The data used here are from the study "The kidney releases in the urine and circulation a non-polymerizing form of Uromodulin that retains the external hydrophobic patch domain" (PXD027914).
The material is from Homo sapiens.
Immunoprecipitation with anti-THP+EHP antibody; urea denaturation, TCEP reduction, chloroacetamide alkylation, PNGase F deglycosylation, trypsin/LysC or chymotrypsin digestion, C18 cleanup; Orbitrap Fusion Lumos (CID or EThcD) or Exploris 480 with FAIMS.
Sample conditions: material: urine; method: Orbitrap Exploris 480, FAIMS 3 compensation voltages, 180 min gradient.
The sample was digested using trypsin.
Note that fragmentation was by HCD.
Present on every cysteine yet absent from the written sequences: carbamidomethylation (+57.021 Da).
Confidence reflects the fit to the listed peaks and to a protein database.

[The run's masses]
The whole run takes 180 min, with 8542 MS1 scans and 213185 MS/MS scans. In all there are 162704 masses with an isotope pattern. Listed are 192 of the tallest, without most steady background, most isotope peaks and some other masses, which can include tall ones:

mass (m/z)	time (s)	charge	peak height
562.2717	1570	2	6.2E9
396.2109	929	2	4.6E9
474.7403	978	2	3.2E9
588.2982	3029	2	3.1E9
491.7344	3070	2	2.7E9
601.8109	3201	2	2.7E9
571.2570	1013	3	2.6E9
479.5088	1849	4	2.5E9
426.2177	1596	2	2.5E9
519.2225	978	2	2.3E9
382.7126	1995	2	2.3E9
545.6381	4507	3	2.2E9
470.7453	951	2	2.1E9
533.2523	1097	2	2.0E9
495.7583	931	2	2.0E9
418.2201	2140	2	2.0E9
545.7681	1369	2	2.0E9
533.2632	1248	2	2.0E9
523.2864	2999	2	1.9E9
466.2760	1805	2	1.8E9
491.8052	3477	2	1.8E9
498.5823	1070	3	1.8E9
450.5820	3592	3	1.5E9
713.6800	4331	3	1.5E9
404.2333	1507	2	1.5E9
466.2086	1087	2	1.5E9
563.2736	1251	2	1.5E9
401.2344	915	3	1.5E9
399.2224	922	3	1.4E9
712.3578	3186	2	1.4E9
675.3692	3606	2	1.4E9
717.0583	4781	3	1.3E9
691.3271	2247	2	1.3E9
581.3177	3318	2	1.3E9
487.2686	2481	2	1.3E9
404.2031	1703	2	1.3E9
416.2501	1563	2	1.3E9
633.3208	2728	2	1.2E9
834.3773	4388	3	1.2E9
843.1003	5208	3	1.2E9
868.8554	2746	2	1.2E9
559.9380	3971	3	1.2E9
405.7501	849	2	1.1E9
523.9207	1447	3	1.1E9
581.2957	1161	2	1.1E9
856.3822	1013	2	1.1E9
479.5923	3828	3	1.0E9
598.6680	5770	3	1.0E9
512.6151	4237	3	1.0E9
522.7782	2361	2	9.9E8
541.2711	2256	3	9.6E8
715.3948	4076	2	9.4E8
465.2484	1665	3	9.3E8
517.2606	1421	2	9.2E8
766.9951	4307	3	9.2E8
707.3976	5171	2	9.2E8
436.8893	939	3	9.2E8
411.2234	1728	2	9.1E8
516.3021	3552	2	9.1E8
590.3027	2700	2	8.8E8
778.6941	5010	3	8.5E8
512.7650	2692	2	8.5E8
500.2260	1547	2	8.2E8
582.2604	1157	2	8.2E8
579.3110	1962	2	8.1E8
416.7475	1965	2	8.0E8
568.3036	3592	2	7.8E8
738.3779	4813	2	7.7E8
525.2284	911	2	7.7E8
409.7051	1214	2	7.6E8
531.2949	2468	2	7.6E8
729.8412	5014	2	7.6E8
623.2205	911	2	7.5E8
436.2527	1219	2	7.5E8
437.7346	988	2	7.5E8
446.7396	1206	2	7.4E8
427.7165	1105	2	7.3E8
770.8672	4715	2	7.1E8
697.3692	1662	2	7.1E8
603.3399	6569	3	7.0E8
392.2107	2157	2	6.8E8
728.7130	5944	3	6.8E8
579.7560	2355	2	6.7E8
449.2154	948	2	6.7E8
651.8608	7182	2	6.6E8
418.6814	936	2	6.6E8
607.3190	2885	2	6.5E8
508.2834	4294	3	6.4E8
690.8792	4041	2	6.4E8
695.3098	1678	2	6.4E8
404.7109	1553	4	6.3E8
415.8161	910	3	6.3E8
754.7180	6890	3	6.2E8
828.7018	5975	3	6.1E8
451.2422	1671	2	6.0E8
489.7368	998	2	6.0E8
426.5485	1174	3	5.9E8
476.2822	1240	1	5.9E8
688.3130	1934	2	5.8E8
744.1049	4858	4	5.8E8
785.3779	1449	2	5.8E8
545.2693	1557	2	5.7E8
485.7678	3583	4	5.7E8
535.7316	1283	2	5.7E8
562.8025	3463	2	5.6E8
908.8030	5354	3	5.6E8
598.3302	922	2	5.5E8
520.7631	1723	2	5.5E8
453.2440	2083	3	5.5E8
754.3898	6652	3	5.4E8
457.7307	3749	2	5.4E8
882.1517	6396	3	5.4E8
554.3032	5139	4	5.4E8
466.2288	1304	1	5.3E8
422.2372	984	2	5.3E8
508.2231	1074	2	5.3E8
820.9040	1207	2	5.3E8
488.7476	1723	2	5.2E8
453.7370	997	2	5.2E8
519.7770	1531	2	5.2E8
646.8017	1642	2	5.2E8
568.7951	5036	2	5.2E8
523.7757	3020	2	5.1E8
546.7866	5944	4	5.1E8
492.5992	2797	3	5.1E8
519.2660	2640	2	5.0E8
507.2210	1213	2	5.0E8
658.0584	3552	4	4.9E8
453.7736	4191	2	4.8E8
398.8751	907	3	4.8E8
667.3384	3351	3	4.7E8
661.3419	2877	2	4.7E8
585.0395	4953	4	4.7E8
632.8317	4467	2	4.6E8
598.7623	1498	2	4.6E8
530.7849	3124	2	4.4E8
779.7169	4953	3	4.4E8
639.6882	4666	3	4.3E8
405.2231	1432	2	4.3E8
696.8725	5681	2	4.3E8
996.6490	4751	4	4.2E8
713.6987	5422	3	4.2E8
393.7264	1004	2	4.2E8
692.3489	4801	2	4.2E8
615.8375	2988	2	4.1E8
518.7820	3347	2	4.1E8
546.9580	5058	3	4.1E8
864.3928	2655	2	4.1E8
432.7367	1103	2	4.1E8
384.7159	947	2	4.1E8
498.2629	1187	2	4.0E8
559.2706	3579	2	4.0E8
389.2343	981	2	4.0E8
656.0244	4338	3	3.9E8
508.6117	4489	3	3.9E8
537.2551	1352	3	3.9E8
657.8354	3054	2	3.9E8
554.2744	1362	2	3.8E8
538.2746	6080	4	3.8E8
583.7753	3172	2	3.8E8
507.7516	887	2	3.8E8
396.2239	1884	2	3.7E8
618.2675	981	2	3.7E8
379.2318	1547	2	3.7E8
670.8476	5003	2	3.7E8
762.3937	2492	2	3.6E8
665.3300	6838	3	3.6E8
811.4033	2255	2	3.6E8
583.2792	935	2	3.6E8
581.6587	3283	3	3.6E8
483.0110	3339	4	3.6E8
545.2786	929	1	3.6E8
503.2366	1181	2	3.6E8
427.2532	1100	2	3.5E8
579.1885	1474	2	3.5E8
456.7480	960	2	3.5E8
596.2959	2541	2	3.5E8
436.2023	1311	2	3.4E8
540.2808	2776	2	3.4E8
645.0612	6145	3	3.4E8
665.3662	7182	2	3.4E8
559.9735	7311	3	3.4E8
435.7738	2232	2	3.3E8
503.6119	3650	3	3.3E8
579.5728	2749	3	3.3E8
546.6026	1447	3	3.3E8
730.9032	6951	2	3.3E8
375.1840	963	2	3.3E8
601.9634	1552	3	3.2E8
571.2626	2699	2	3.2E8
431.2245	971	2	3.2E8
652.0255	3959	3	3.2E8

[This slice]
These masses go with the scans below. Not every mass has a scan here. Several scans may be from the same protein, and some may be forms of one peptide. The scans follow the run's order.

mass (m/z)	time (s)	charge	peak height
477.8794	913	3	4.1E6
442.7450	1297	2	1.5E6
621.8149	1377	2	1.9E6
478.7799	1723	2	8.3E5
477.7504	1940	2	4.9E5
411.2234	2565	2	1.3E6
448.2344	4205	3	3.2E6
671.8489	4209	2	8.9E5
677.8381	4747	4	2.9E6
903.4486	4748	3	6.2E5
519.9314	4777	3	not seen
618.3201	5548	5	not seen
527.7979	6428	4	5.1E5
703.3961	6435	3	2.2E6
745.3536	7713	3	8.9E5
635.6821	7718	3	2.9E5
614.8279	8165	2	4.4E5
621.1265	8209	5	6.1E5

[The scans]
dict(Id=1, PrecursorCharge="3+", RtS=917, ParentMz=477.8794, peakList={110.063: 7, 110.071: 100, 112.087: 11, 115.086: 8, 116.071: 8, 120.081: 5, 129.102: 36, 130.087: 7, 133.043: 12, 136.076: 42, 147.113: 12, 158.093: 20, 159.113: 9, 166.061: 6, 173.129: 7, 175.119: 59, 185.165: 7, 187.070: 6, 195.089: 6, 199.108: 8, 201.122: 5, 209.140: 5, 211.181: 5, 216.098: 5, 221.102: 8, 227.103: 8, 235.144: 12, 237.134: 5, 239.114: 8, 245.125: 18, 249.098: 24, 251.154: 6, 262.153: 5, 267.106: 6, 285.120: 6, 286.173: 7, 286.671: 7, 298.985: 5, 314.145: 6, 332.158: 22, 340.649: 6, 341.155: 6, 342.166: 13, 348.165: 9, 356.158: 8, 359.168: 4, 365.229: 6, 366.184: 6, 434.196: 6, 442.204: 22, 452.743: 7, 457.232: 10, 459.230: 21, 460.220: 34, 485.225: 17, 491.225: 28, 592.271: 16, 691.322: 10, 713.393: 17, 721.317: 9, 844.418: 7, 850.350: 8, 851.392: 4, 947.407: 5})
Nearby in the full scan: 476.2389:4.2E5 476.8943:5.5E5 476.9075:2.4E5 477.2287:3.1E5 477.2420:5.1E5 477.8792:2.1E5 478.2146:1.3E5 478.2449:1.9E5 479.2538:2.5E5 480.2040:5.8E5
Top hit: (-17.03)-QHVHPEETGGSDR (confidence 99%)
Source protein: Ribonuclease 4 (RNASE4, P34096)
Peak identities:
m/z 110.071: imm(H)
m/z 175.119: y1
m/z 491.225: y5
m/z 249.098: b2
m/z 158.093: y1-NH3
m/z 485.225: b4
m/z 592.271: y6
m/z 112.087: imm(R-NH3)
m/z 457.232: a4
m/z 721.317: y7
m/z 348.165: b3
m/z 356.158: b6++
m/z 221.102: a2
m/z 850.350: y8
m/z 434.196: y4
m/z 216.098: internal TGG
m/z 947.407: y9
m/z 359.168: y3-H2O

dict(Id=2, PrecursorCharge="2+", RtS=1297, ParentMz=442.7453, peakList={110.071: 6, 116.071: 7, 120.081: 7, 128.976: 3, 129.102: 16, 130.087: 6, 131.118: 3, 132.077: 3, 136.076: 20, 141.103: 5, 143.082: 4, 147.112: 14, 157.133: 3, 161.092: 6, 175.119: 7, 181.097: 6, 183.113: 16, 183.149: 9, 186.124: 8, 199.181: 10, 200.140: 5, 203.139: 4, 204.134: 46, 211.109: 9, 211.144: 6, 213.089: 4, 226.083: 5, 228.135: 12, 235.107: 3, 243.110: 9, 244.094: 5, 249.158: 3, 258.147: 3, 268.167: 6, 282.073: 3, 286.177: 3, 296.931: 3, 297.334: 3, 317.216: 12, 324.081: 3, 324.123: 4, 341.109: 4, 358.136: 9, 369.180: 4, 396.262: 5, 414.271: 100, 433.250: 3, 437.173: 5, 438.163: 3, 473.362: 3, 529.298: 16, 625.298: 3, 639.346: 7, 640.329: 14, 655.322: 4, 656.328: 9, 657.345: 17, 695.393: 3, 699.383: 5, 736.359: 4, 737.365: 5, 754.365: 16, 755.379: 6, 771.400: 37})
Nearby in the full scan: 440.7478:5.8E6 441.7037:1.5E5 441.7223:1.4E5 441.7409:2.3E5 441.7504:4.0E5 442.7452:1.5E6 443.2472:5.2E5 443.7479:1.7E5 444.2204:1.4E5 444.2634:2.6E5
Top hit: INQDPLGK (confidence 99%)
Source protein: Alpha-galactosidase A (GLA, P06280)
Peak identities:
m/z 414.271: y4
m/z 204.134: y2
m/z 771.400: y7
m/z 529.298: y5
m/z 129.102: y1-H2O
m/z 754.365: y7-NH3
m/z 640.329: y6-NH3
m/z 147.112: y1
m/z 228.135: b2
m/z 317.216: y3
m/z 358.136: internal NQD
m/z 243.110: internal NQ
m/z 183.149: internal PL-CO
m/z 211.109: b2-NH3
m/z 186.124: y2-H2O
m/z 639.346: y6-H2O
m/z 130.087: y1-NH3
m/z 211.144: internal PL
m/z 268.167: internal PLG
m/z 200.140: a2
m/z 396.262: y4-H2O
m/z 244.094: internal QD
m/z 213.089: internal DP

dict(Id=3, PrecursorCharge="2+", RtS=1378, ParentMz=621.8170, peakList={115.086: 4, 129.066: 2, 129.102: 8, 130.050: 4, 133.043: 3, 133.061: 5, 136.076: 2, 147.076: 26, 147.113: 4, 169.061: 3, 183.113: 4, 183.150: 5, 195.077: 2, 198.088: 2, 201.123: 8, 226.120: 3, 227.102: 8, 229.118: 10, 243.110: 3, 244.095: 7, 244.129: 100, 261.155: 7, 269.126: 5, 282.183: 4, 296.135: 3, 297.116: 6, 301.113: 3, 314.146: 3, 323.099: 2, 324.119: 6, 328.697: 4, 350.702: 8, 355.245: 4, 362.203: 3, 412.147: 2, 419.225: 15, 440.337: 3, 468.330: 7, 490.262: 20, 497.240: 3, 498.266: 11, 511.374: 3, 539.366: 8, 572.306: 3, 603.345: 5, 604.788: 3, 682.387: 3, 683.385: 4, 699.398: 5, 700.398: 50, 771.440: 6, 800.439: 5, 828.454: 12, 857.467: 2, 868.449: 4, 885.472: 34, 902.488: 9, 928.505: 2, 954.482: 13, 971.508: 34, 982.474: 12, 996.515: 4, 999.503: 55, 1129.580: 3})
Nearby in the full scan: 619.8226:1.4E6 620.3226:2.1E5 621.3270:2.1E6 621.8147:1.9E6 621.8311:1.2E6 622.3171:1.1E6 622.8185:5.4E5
Top hit: RVVIACEGNPQ (confidence 99%)
Source protein: Ribonuclease 4 (RNASE4, P34096)
Peak identities:
m/z 244.129: y2
m/z 999.503: b9
m/z 971.508: a9
m/z 147.076: y1
m/z 982.474: b9-NH3
m/z 227.102: y2-NH3
m/z 539.366: b5
m/z 468.330: b4
m/z 699.398: b6
m/z 269.126: internal GNP
m/z 130.050: y1-NH3
m/z 355.245: b3
m/z 226.120: y2-H2O
m/z 440.337: a4
m/z 511.374: a5
m/z 301.113: internal EGN
m/z 133.043: imm(C(cam))
m/z 129.066: y1-H2O

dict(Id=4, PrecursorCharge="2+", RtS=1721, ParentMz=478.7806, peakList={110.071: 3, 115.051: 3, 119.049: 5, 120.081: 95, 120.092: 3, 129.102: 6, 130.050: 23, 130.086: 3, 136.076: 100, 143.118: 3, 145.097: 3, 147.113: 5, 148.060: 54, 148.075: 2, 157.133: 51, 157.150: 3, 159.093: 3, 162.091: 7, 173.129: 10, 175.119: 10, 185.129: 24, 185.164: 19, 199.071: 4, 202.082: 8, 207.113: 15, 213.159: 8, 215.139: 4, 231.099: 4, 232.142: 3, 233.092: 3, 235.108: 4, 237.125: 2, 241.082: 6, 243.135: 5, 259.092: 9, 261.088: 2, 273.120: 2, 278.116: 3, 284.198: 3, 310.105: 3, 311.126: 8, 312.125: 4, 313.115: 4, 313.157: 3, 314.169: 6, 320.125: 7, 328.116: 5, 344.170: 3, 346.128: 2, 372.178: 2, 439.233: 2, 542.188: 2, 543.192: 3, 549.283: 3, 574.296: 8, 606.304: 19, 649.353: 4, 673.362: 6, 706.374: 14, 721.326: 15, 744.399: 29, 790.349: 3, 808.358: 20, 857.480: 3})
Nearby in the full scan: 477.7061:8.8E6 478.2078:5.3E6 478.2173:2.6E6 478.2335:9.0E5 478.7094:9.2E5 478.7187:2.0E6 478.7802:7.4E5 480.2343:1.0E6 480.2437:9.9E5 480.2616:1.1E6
Top hit: VIAVNEVGR (confidence 90%)
Source protein: Neural cell adhesion molecule L1-like protein (CHL1, O00533)
Peak identities:
m/z 744.399: y7
m/z 185.164: a2
m/z 175.119: y1
m/z 574.296: y5
m/z 213.159: b2
m/z 673.362: y6
m/z 284.198: b3
m/z 857.480: y8
m/z 232.142: y2

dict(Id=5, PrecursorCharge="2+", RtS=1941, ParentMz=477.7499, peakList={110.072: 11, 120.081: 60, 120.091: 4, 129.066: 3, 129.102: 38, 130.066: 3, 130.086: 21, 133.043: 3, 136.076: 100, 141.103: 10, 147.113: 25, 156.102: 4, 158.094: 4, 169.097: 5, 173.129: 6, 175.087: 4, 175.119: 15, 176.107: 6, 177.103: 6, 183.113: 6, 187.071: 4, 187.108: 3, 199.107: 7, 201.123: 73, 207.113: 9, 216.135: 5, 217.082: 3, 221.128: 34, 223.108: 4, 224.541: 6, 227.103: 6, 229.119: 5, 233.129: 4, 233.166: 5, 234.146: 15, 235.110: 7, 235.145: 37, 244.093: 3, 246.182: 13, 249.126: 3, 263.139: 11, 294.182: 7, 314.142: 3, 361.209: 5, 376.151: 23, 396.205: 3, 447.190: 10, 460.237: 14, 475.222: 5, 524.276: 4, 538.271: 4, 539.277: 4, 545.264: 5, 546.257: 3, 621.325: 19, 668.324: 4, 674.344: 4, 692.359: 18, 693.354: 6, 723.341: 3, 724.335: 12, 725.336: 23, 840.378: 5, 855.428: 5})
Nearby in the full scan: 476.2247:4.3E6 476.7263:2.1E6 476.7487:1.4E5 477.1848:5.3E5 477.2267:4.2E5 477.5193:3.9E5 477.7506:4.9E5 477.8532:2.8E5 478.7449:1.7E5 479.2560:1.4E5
Top hit: VYAPYDVK (confidence 99%)
Source protein: Neural cell adhesion molecule L1-like protein (CHL1, O00533)
Peak identities:
m/z 136.076: imm(Y)
m/z 129.102: y1-H2O
m/z 235.145: a2
m/z 147.113: y1
m/z 376.151: internal PYD
m/z 130.086: y1-NH3
m/z 621.325: y5
m/z 692.359: y6
m/z 246.182: y2
m/z 263.139: b2
m/z 447.190: internal APYD
m/z 855.428: y7
m/z 475.222: internal PYDV
m/z 361.209: y3
m/z 524.276: y4
m/z 674.344: y6-H2O

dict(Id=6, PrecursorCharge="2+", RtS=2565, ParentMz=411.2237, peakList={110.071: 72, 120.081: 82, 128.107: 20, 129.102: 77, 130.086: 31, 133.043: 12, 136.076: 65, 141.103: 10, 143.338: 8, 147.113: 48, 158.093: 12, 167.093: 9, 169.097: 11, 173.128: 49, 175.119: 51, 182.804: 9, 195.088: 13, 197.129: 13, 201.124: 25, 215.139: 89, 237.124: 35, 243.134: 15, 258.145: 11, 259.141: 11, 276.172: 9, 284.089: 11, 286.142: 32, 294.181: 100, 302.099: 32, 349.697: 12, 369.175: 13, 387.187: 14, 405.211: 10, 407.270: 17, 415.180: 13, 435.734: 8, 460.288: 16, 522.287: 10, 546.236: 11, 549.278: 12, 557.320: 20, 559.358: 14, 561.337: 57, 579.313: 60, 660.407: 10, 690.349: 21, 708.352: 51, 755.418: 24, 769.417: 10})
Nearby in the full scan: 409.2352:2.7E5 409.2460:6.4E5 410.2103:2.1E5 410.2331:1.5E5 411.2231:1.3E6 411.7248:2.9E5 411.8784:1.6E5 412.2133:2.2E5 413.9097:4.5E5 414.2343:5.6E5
Top hit: LEGDIFK (confidence 98%)
Source protein: Leucine-rich repeat neuronal protein 4 (LRRN4, Q8WUT4)
Peak identities:
m/z 294.181: y2
m/z 215.139: a2
m/z 120.081: imm(F)
m/z 129.102: y1-H2O
m/z 579.313: y5
m/z 708.352: y6
m/z 147.113: y1
m/z 286.142: internal GDI
m/z 302.099: internal EGD
m/z 130.086: y1-NH3
m/z 690.349: y6-H2O
m/z 407.270: y3
m/z 243.134: b2
m/z 387.187: a4
m/z 415.180: b4
m/z 284.089: internal EGD-H2O
m/z 522.287: y4
m/z 276.172: y2-H2O

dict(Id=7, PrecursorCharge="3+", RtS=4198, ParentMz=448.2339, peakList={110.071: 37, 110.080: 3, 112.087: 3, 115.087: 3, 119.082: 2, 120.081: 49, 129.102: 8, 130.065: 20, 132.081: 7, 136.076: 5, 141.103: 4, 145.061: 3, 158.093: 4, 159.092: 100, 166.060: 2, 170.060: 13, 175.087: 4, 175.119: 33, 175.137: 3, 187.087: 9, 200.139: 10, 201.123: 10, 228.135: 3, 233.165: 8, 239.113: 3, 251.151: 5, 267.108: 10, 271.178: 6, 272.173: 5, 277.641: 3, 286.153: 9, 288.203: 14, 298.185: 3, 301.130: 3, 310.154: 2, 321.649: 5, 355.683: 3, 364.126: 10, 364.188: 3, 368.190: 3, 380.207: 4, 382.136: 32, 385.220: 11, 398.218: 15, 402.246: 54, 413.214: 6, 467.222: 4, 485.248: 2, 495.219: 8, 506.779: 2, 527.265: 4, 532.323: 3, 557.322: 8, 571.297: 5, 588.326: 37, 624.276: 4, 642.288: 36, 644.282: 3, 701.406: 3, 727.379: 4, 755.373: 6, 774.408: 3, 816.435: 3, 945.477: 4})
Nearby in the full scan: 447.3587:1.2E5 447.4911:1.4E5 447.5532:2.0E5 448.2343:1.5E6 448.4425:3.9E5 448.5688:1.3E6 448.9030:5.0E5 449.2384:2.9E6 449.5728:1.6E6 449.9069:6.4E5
Top hit: FIHEDIWNIR (confidence 99%)
Source protein: Ribonuclease 4 (RNASE4, P34096)
Peak identities:
m/z 159.092: imm(W)
m/z 402.246: y3
m/z 120.081: imm(F)
m/z 588.326: y4
m/z 110.071: imm(H)
m/z 642.288: b5
m/z 175.119: y1
m/z 382.136: internal HED
m/z 398.218: b3
m/z 288.203: y2
m/z 385.220: y3-NH3
m/z 364.126: internal HED-H2O
m/z 200.139: internal NI-CO
m/z 267.108: internal HE
m/z 286.153: y4-NH3++
m/z 495.219: internal IHED
m/z 233.165: a2
m/z 755.373: b6
m/z 271.178: y2-NH3
m/z 321.649: b5++
m/z 571.297: y4-NH3
m/z 251.151: internal IH
m/z 527.265: b4
m/z 727.379: a6
m/z 158.093: y1-NH3
m/z 624.276: b5-H2O
m/z 380.207: b3-H2O
m/z 945.477: y7
m/z 239.113: internal HE-CO
m/z 816.435: y6
m/z 301.130: internal WN
m/z 112.087: imm(R-NH3)
m/z 228.135: internal NI
m/z 701.406: y5

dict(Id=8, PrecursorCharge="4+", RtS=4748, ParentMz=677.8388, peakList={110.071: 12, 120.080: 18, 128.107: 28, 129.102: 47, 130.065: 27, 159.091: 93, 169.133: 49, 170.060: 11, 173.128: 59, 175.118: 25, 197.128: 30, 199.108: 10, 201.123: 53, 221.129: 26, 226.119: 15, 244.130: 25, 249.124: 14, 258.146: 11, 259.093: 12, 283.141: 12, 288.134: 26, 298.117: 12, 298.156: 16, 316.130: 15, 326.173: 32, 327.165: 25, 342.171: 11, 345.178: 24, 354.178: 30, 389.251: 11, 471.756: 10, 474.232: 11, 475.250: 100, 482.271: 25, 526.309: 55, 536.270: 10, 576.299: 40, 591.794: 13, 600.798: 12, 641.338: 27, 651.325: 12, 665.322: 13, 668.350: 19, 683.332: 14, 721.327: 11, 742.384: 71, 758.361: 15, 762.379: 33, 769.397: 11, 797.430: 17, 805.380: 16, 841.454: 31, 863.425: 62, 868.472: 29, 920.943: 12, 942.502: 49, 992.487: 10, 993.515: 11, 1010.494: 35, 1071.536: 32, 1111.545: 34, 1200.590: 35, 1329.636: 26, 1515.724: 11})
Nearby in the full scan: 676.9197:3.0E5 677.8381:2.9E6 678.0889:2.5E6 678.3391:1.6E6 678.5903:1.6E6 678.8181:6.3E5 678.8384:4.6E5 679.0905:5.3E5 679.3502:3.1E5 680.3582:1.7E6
Top hit: VTWKPQGAPVEWEEETVTN(+0.98)HTLR (confidence 99%)
Source protein: Neural cell adhesion molecule L1-like protein (CHL1, O00533)
Peak identities:
m/z 159.091: imm(W)
m/z 742.384: y6
m/z 173.128: a2
m/z 526.309: y4
m/z 201.123: b2
m/z 942.502: y8
m/z 169.133: internal PV-CO
m/z 1200.590: y10
m/z 326.173: internal PVE
m/z 1071.536: y9
m/z 841.454: y7
m/z 354.178: internal PQGA
m/z 197.128: internal PV
m/z 868.472: b8
m/z 641.338: y5
m/z 288.134: internal TW
m/z 1329.636: y11
m/z 175.118: y1
m/z 797.430: b7
m/z 758.361: y12++
m/z 226.119: internal PQ
m/z 316.130: internal EW
m/z 591.794: y10-H2O++
m/z 665.322: y11++
m/z 298.117: internal EW-H2O
m/z 259.093: internal EE
m/z 600.798: y10++
m/z 110.071: imm(H)
m/z 920.943: y15++
m/z 283.141: internal PQG
m/z 1515.724: y12
m/z 389.251: y3
m/z 536.270: y9++
m/z 471.756: y8++

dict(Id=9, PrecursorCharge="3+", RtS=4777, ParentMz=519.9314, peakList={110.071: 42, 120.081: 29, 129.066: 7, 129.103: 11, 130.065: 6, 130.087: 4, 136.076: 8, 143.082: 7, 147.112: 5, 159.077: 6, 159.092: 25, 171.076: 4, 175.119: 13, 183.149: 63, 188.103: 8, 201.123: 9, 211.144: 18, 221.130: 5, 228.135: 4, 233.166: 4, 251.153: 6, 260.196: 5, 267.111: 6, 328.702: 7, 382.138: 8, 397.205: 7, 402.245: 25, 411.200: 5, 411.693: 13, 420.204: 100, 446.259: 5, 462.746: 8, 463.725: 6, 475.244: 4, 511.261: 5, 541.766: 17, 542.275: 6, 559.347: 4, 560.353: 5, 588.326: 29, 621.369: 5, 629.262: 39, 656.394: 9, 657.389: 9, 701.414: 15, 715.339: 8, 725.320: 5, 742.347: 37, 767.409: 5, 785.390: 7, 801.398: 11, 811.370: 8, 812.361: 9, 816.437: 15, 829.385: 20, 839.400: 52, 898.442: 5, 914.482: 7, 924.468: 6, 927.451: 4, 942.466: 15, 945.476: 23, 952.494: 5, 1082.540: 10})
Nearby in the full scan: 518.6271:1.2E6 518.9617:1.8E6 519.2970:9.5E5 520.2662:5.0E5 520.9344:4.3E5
Against scan 7, the neutral mass is about 215.09 Da heavier. Recurring here: scan 7's y1, y3, y4, y5, y6 and y7. Moved by the same mass: scan 7's b4 to 742.347 (b6 here).
Top hit: NTFIHEDIWNIR (confidence 99%)
Source protein: Ribonuclease 4 (RNASE4, P34096)
Peak identities:
m/z 110.071: imm(H)
m/z 742.347: b6
m/z 120.081: imm(F)
m/z 588.326: y4
m/z 159.092: imm(W)
m/z 402.245: y3
m/z 945.476: y7
m/z 541.766: y8++
m/z 701.414: y5
m/z 816.437: y6
m/z 175.119: y1
m/z 1082.540: y8
m/z 188.103: a2
m/z 382.138: internal HED
m/z 725.320: b6-NH3

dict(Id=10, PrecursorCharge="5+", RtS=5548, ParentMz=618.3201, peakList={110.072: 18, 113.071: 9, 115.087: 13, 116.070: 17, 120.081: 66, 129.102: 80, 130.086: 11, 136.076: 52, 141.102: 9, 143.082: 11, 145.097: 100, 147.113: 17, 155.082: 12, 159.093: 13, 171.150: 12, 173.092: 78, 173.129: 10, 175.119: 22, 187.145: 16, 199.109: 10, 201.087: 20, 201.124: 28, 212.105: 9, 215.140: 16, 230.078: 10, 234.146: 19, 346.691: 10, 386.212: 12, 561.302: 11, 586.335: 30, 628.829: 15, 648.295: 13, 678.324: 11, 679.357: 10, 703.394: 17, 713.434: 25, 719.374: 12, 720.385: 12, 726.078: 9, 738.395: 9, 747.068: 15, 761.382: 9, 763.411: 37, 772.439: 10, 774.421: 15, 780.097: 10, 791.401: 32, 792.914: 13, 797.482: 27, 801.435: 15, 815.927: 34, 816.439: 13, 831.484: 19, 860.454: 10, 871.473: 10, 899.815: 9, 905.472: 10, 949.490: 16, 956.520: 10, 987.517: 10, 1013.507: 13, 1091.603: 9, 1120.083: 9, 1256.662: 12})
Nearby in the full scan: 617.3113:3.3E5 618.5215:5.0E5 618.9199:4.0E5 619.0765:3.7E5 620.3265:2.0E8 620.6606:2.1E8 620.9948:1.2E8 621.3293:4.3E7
Top hit: not identified

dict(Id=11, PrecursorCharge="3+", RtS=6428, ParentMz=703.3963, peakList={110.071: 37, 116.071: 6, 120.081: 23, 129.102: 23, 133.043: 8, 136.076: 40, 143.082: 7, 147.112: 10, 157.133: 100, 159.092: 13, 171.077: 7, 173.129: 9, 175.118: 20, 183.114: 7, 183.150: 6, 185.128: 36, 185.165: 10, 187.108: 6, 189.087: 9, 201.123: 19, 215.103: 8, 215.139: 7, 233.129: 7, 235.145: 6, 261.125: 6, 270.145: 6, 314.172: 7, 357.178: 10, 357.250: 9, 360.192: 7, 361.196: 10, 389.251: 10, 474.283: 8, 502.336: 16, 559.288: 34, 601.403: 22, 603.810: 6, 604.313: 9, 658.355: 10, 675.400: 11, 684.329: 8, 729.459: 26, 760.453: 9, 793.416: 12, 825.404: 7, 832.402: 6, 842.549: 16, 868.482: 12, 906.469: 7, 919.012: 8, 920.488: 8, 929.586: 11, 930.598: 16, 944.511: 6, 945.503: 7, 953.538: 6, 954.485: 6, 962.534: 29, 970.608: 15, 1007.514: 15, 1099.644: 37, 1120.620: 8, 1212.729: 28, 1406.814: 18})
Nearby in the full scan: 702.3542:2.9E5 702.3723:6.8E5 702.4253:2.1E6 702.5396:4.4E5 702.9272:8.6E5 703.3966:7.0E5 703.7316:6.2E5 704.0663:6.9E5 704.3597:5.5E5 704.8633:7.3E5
Top hit: ALSTSELGHLEQLQVLTLR (confidence 99%)
Source protein: Leucine-rich repeat neuronal protein 4 (LRRN4, Q8WUT4)
Peak identities:
m/z 157.133: a2
m/z 110.071: imm(H)
m/z 1099.644: y9
m/z 185.128: b2
m/z 962.534: y17++
m/z 1212.729: y10
m/z 729.459: y6
m/z 601.403: y5
m/z 175.118: y1
m/z 201.123: internal LS
m/z 1406.814: y12
m/z 502.336: y4
m/z 842.549: y7
m/z 970.608: y8
m/z 868.482: y15++
m/z 675.400: y11++
m/z 389.251: y3
m/z 760.453: y13++
m/z 189.087: internal ST
m/z 173.129: internal LS-CO
m/z 919.012: y16++
m/z 171.077: internal ST-H2O
m/z 183.114: internal LS-H2O
m/z 215.139: internal LT
m/z 953.538: y17-H2O++

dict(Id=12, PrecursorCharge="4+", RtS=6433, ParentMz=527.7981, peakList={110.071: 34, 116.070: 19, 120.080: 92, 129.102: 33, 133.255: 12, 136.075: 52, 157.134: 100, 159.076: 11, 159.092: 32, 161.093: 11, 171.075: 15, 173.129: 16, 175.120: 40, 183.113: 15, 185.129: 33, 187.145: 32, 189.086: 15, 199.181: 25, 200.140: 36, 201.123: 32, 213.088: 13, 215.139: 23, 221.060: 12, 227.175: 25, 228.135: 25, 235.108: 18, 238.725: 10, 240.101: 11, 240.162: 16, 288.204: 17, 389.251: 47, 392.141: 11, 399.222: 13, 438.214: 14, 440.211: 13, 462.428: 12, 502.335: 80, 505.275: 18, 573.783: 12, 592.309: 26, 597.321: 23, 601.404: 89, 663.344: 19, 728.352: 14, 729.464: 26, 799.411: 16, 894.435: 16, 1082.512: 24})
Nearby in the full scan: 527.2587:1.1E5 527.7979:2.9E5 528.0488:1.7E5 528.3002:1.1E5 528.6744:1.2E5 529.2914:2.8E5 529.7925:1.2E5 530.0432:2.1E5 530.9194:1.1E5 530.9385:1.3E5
The same neutral mass as scan 11, in a different charge state and at about the same time. Shared peaks include scan 11's b2, y1, y3, y4, y5 and y6.
Top hit: ALSTSELGHLEQLQVLTLR (confidence 90%)
Source protein: Leucine-rich repeat neuronal protein 4 (LRRN4, Q8WUT4)
Peak identities:
m/z 157.134: a2
m/z 601.404: y5
m/z 502.335: y4
m/z 389.251: y3
m/z 175.120: y1
m/z 110.071: imm(H)
m/z 185.129: b2
m/z 729.464: y6
m/z 505.275: b10++
m/z 288.204: y2

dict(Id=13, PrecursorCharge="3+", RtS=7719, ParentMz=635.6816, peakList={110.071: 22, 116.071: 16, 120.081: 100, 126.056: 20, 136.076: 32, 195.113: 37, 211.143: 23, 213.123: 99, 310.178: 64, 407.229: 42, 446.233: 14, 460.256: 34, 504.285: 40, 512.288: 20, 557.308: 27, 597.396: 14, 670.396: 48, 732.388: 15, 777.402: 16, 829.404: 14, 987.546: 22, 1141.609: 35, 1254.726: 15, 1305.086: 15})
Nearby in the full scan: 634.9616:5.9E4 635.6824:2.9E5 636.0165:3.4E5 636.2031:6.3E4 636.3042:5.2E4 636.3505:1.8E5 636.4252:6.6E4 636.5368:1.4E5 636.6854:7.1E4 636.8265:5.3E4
Top hit: IPPPPPAPYGPGIFPPPPP (confidence 99%)
Source protein: Submaxillary gland androgen-regulated protein 3B (SMR3B, P02814)
Peak identities:
m/z 120.081: imm(F)
m/z 213.123: y2
m/z 310.178: y3
m/z 670.396: b7
m/z 407.229: y4
m/z 504.285: y5
m/z 195.113: y2-H2O
m/z 1141.609: b12
m/z 460.256: internal PPPPA
m/z 136.076: imm(Y)
m/z 557.308: internal PPPPPA
m/z 211.143: b2
m/z 512.288: internal PGIFP
m/z 116.071: y1

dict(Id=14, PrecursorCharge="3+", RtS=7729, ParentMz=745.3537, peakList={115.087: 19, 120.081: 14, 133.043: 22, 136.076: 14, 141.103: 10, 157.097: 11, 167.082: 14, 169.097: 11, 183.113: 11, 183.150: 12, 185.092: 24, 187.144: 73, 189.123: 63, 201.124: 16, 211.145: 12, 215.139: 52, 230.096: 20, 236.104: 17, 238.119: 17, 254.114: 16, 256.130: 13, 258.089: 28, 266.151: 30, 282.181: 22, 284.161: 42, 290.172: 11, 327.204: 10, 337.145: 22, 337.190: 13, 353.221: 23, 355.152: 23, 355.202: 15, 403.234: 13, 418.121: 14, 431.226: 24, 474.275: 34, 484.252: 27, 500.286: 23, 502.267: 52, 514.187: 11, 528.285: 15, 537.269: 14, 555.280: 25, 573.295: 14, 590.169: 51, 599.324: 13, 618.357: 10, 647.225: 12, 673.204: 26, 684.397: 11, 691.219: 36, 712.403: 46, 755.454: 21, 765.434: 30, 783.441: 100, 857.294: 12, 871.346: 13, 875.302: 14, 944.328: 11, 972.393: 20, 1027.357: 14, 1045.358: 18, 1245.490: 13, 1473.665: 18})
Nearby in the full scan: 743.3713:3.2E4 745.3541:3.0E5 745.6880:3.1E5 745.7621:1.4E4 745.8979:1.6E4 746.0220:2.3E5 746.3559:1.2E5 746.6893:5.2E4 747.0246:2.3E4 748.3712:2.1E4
Top hit: APSVFPLAPCCGDTPSSTVTLG (confidence 90%)
Peak identities:
m/z 783.441: b8
m/z 189.123: y2
m/z 502.267: b5
m/z 590.169: internal PCCGD
m/z 712.403: b7
m/z 284.161: internal PSV
m/z 691.219: internal PCCGDT
m/z 474.275: a5
m/z 765.434: b8-H2O
m/z 266.151: internal PSV-H2O
m/z 484.252: b5-H2O
m/z 282.181: internal PLA
m/z 133.043: imm(C(cam))
m/z 1473.665: b14
m/z 238.119: b3-H2O
m/z 528.285: internal PSVFP
m/z 355.202: b4
m/z 418.121: internal PCC
m/z 120.081: imm(F)
m/z 337.190: b4-H2O
m/z 256.130: b3
m/z 599.324: b6
m/z 290.172: y3
m/z 169.097: b2
m/z 141.103: a2
m/z 327.204: a4

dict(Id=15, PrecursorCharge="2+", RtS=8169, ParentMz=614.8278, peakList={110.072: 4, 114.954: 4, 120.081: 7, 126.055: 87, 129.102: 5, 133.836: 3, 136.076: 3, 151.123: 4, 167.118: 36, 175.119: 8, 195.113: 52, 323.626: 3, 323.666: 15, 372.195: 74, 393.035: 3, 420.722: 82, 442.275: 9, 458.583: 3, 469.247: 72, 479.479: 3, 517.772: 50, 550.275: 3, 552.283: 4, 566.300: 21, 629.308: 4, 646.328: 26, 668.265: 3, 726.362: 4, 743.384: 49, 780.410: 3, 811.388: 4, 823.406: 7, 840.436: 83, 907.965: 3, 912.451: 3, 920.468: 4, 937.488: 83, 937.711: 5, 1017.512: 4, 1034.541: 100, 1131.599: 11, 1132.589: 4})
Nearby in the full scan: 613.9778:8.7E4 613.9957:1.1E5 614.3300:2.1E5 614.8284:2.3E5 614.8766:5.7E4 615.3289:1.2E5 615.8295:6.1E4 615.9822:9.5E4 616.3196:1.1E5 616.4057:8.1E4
Top hit: PPPPPPPYGPGR (confidence 99%)
Source protein: Submaxillary gland androgen-regulated protein 3B (SMR3B, P02814)
Peak identities:
m/z 1034.541: y10
m/z 937.488: y9
m/z 840.436: y8
m/z 420.722: y8++
m/z 372.195: y7++
m/z 469.247: y9++
m/z 195.113: b2
m/z 517.772: y10++
m/z 743.384: y7
m/z 167.118: a2
m/z 646.328: y6
m/z 566.300: y11++
m/z 323.666: y6++
m/z 1131.599: y11
m/z 175.119: y1
m/z 823.406: y8-NH3
m/z 920.468: y9-NH3
m/z 1017.512: y10-NH3
m/z 726.362: y7-NH3
m/z 629.308: y6-NH3
m/z 552.283: internal PPPPY
m/z 136.076: imm(Y)

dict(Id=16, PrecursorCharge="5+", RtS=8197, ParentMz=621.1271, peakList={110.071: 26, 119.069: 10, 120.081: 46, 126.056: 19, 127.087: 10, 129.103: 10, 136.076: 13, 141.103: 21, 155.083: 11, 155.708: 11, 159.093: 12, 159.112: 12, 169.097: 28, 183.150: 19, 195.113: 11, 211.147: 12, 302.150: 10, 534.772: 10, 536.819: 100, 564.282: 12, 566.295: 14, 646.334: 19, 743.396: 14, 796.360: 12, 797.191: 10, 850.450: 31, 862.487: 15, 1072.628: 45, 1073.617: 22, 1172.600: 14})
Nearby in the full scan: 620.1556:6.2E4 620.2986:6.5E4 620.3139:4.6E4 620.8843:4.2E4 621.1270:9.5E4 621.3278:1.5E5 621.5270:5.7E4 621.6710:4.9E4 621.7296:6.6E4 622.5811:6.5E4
Compared with scan 15, this peptide measures about 1872.96 Da heavier. Recurring here: that scan's y6, y7 and y11++.
Top hit: GPYPPGPLAPPQPFGPGFVPPPPPPPYGPGR (confidence 60%)
Source protein: Submaxillary gland androgen-regulated protein 3B (SMR3B, P02814), if the peptide is right
Peak identities:
m/z 120.081: imm(F)
m/z 850.450: b9
m/z 646.334: y6
m/z 1172.600: b12
m/z 566.295: y11++
m/z 743.396: y7
m/z 136.076: imm(Y)
m/z 155.083: b2
m/z 302.150: internal PFG
m/z 127.087: a2

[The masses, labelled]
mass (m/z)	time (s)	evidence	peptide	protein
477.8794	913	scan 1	(-17.03)-QHVHPEETGGSDR	RNASE4
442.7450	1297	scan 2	INQDPLGK	GLA
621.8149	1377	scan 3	RVVIACEGNPQ	RNASE4
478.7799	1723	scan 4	VIAVNEVGR	CHL1
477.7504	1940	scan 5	VYAPYDVK	CHL1
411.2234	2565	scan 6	LEGDIFK	LRRN4
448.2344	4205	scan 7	FIHEDIWNIR	RNASE4
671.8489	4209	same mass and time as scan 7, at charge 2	FIHEDIWNIR	RNASE4
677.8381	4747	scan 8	VTWKPQGAPVEWEEETVTN(+0.98)HTLR	CHL1
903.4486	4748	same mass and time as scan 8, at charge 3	VTWKPQGAPVEWEEETVTN(+0.98)HTLR	CHL1
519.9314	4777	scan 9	NTFIHEDIWNIR	RNASE4
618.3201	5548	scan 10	unassigned	-
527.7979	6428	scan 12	ALSTSELGHLEQLQVLTLR	LRRN4
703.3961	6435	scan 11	ALSTSELGHLEQLQVLTLR	LRRN4
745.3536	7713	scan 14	APSVFPLAPCCGDTPSSTVTLG	-
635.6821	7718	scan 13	IPPPPPAPYGPGIFPPPPP	SMR3B
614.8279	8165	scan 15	PPPPPPPYGPGR	SMR3B
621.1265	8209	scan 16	GPYPPGPLAPPQPFGPGFVPPPPPPPYGPGR (uncertain)	SMR3B, if the peptide is right

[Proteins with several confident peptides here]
- Scans 1, 3, 7 and 9: 4 peptides of Ribonuclease 4 (RNASE4, P34096). These scans cover residues 39-51, 71-82 and 130-140 of its 147 residues.
- Scans 4, 5 and 8: 3 peptides of Neural cell adhesion molecule L1-like protein (CHL1, O00533). These scans cover residues 686-694, 749-771 and 777-784 of its 1208 residues.
- Scans 6, 11 and 12: 2 peptides of Leucine-rich repeat neuronal protein 4 (LRRN4, Q8WUT4). These scans cover residues 89-107 and 244-250 of its 740 residues.
- Scans 13 and 15: 2 peptides of Submaxillary gland androgen-regulated protein 3B (SMR3B, P02814). These scans cover residues 47-77 of its 79 residues. Scan 16 may belong here too.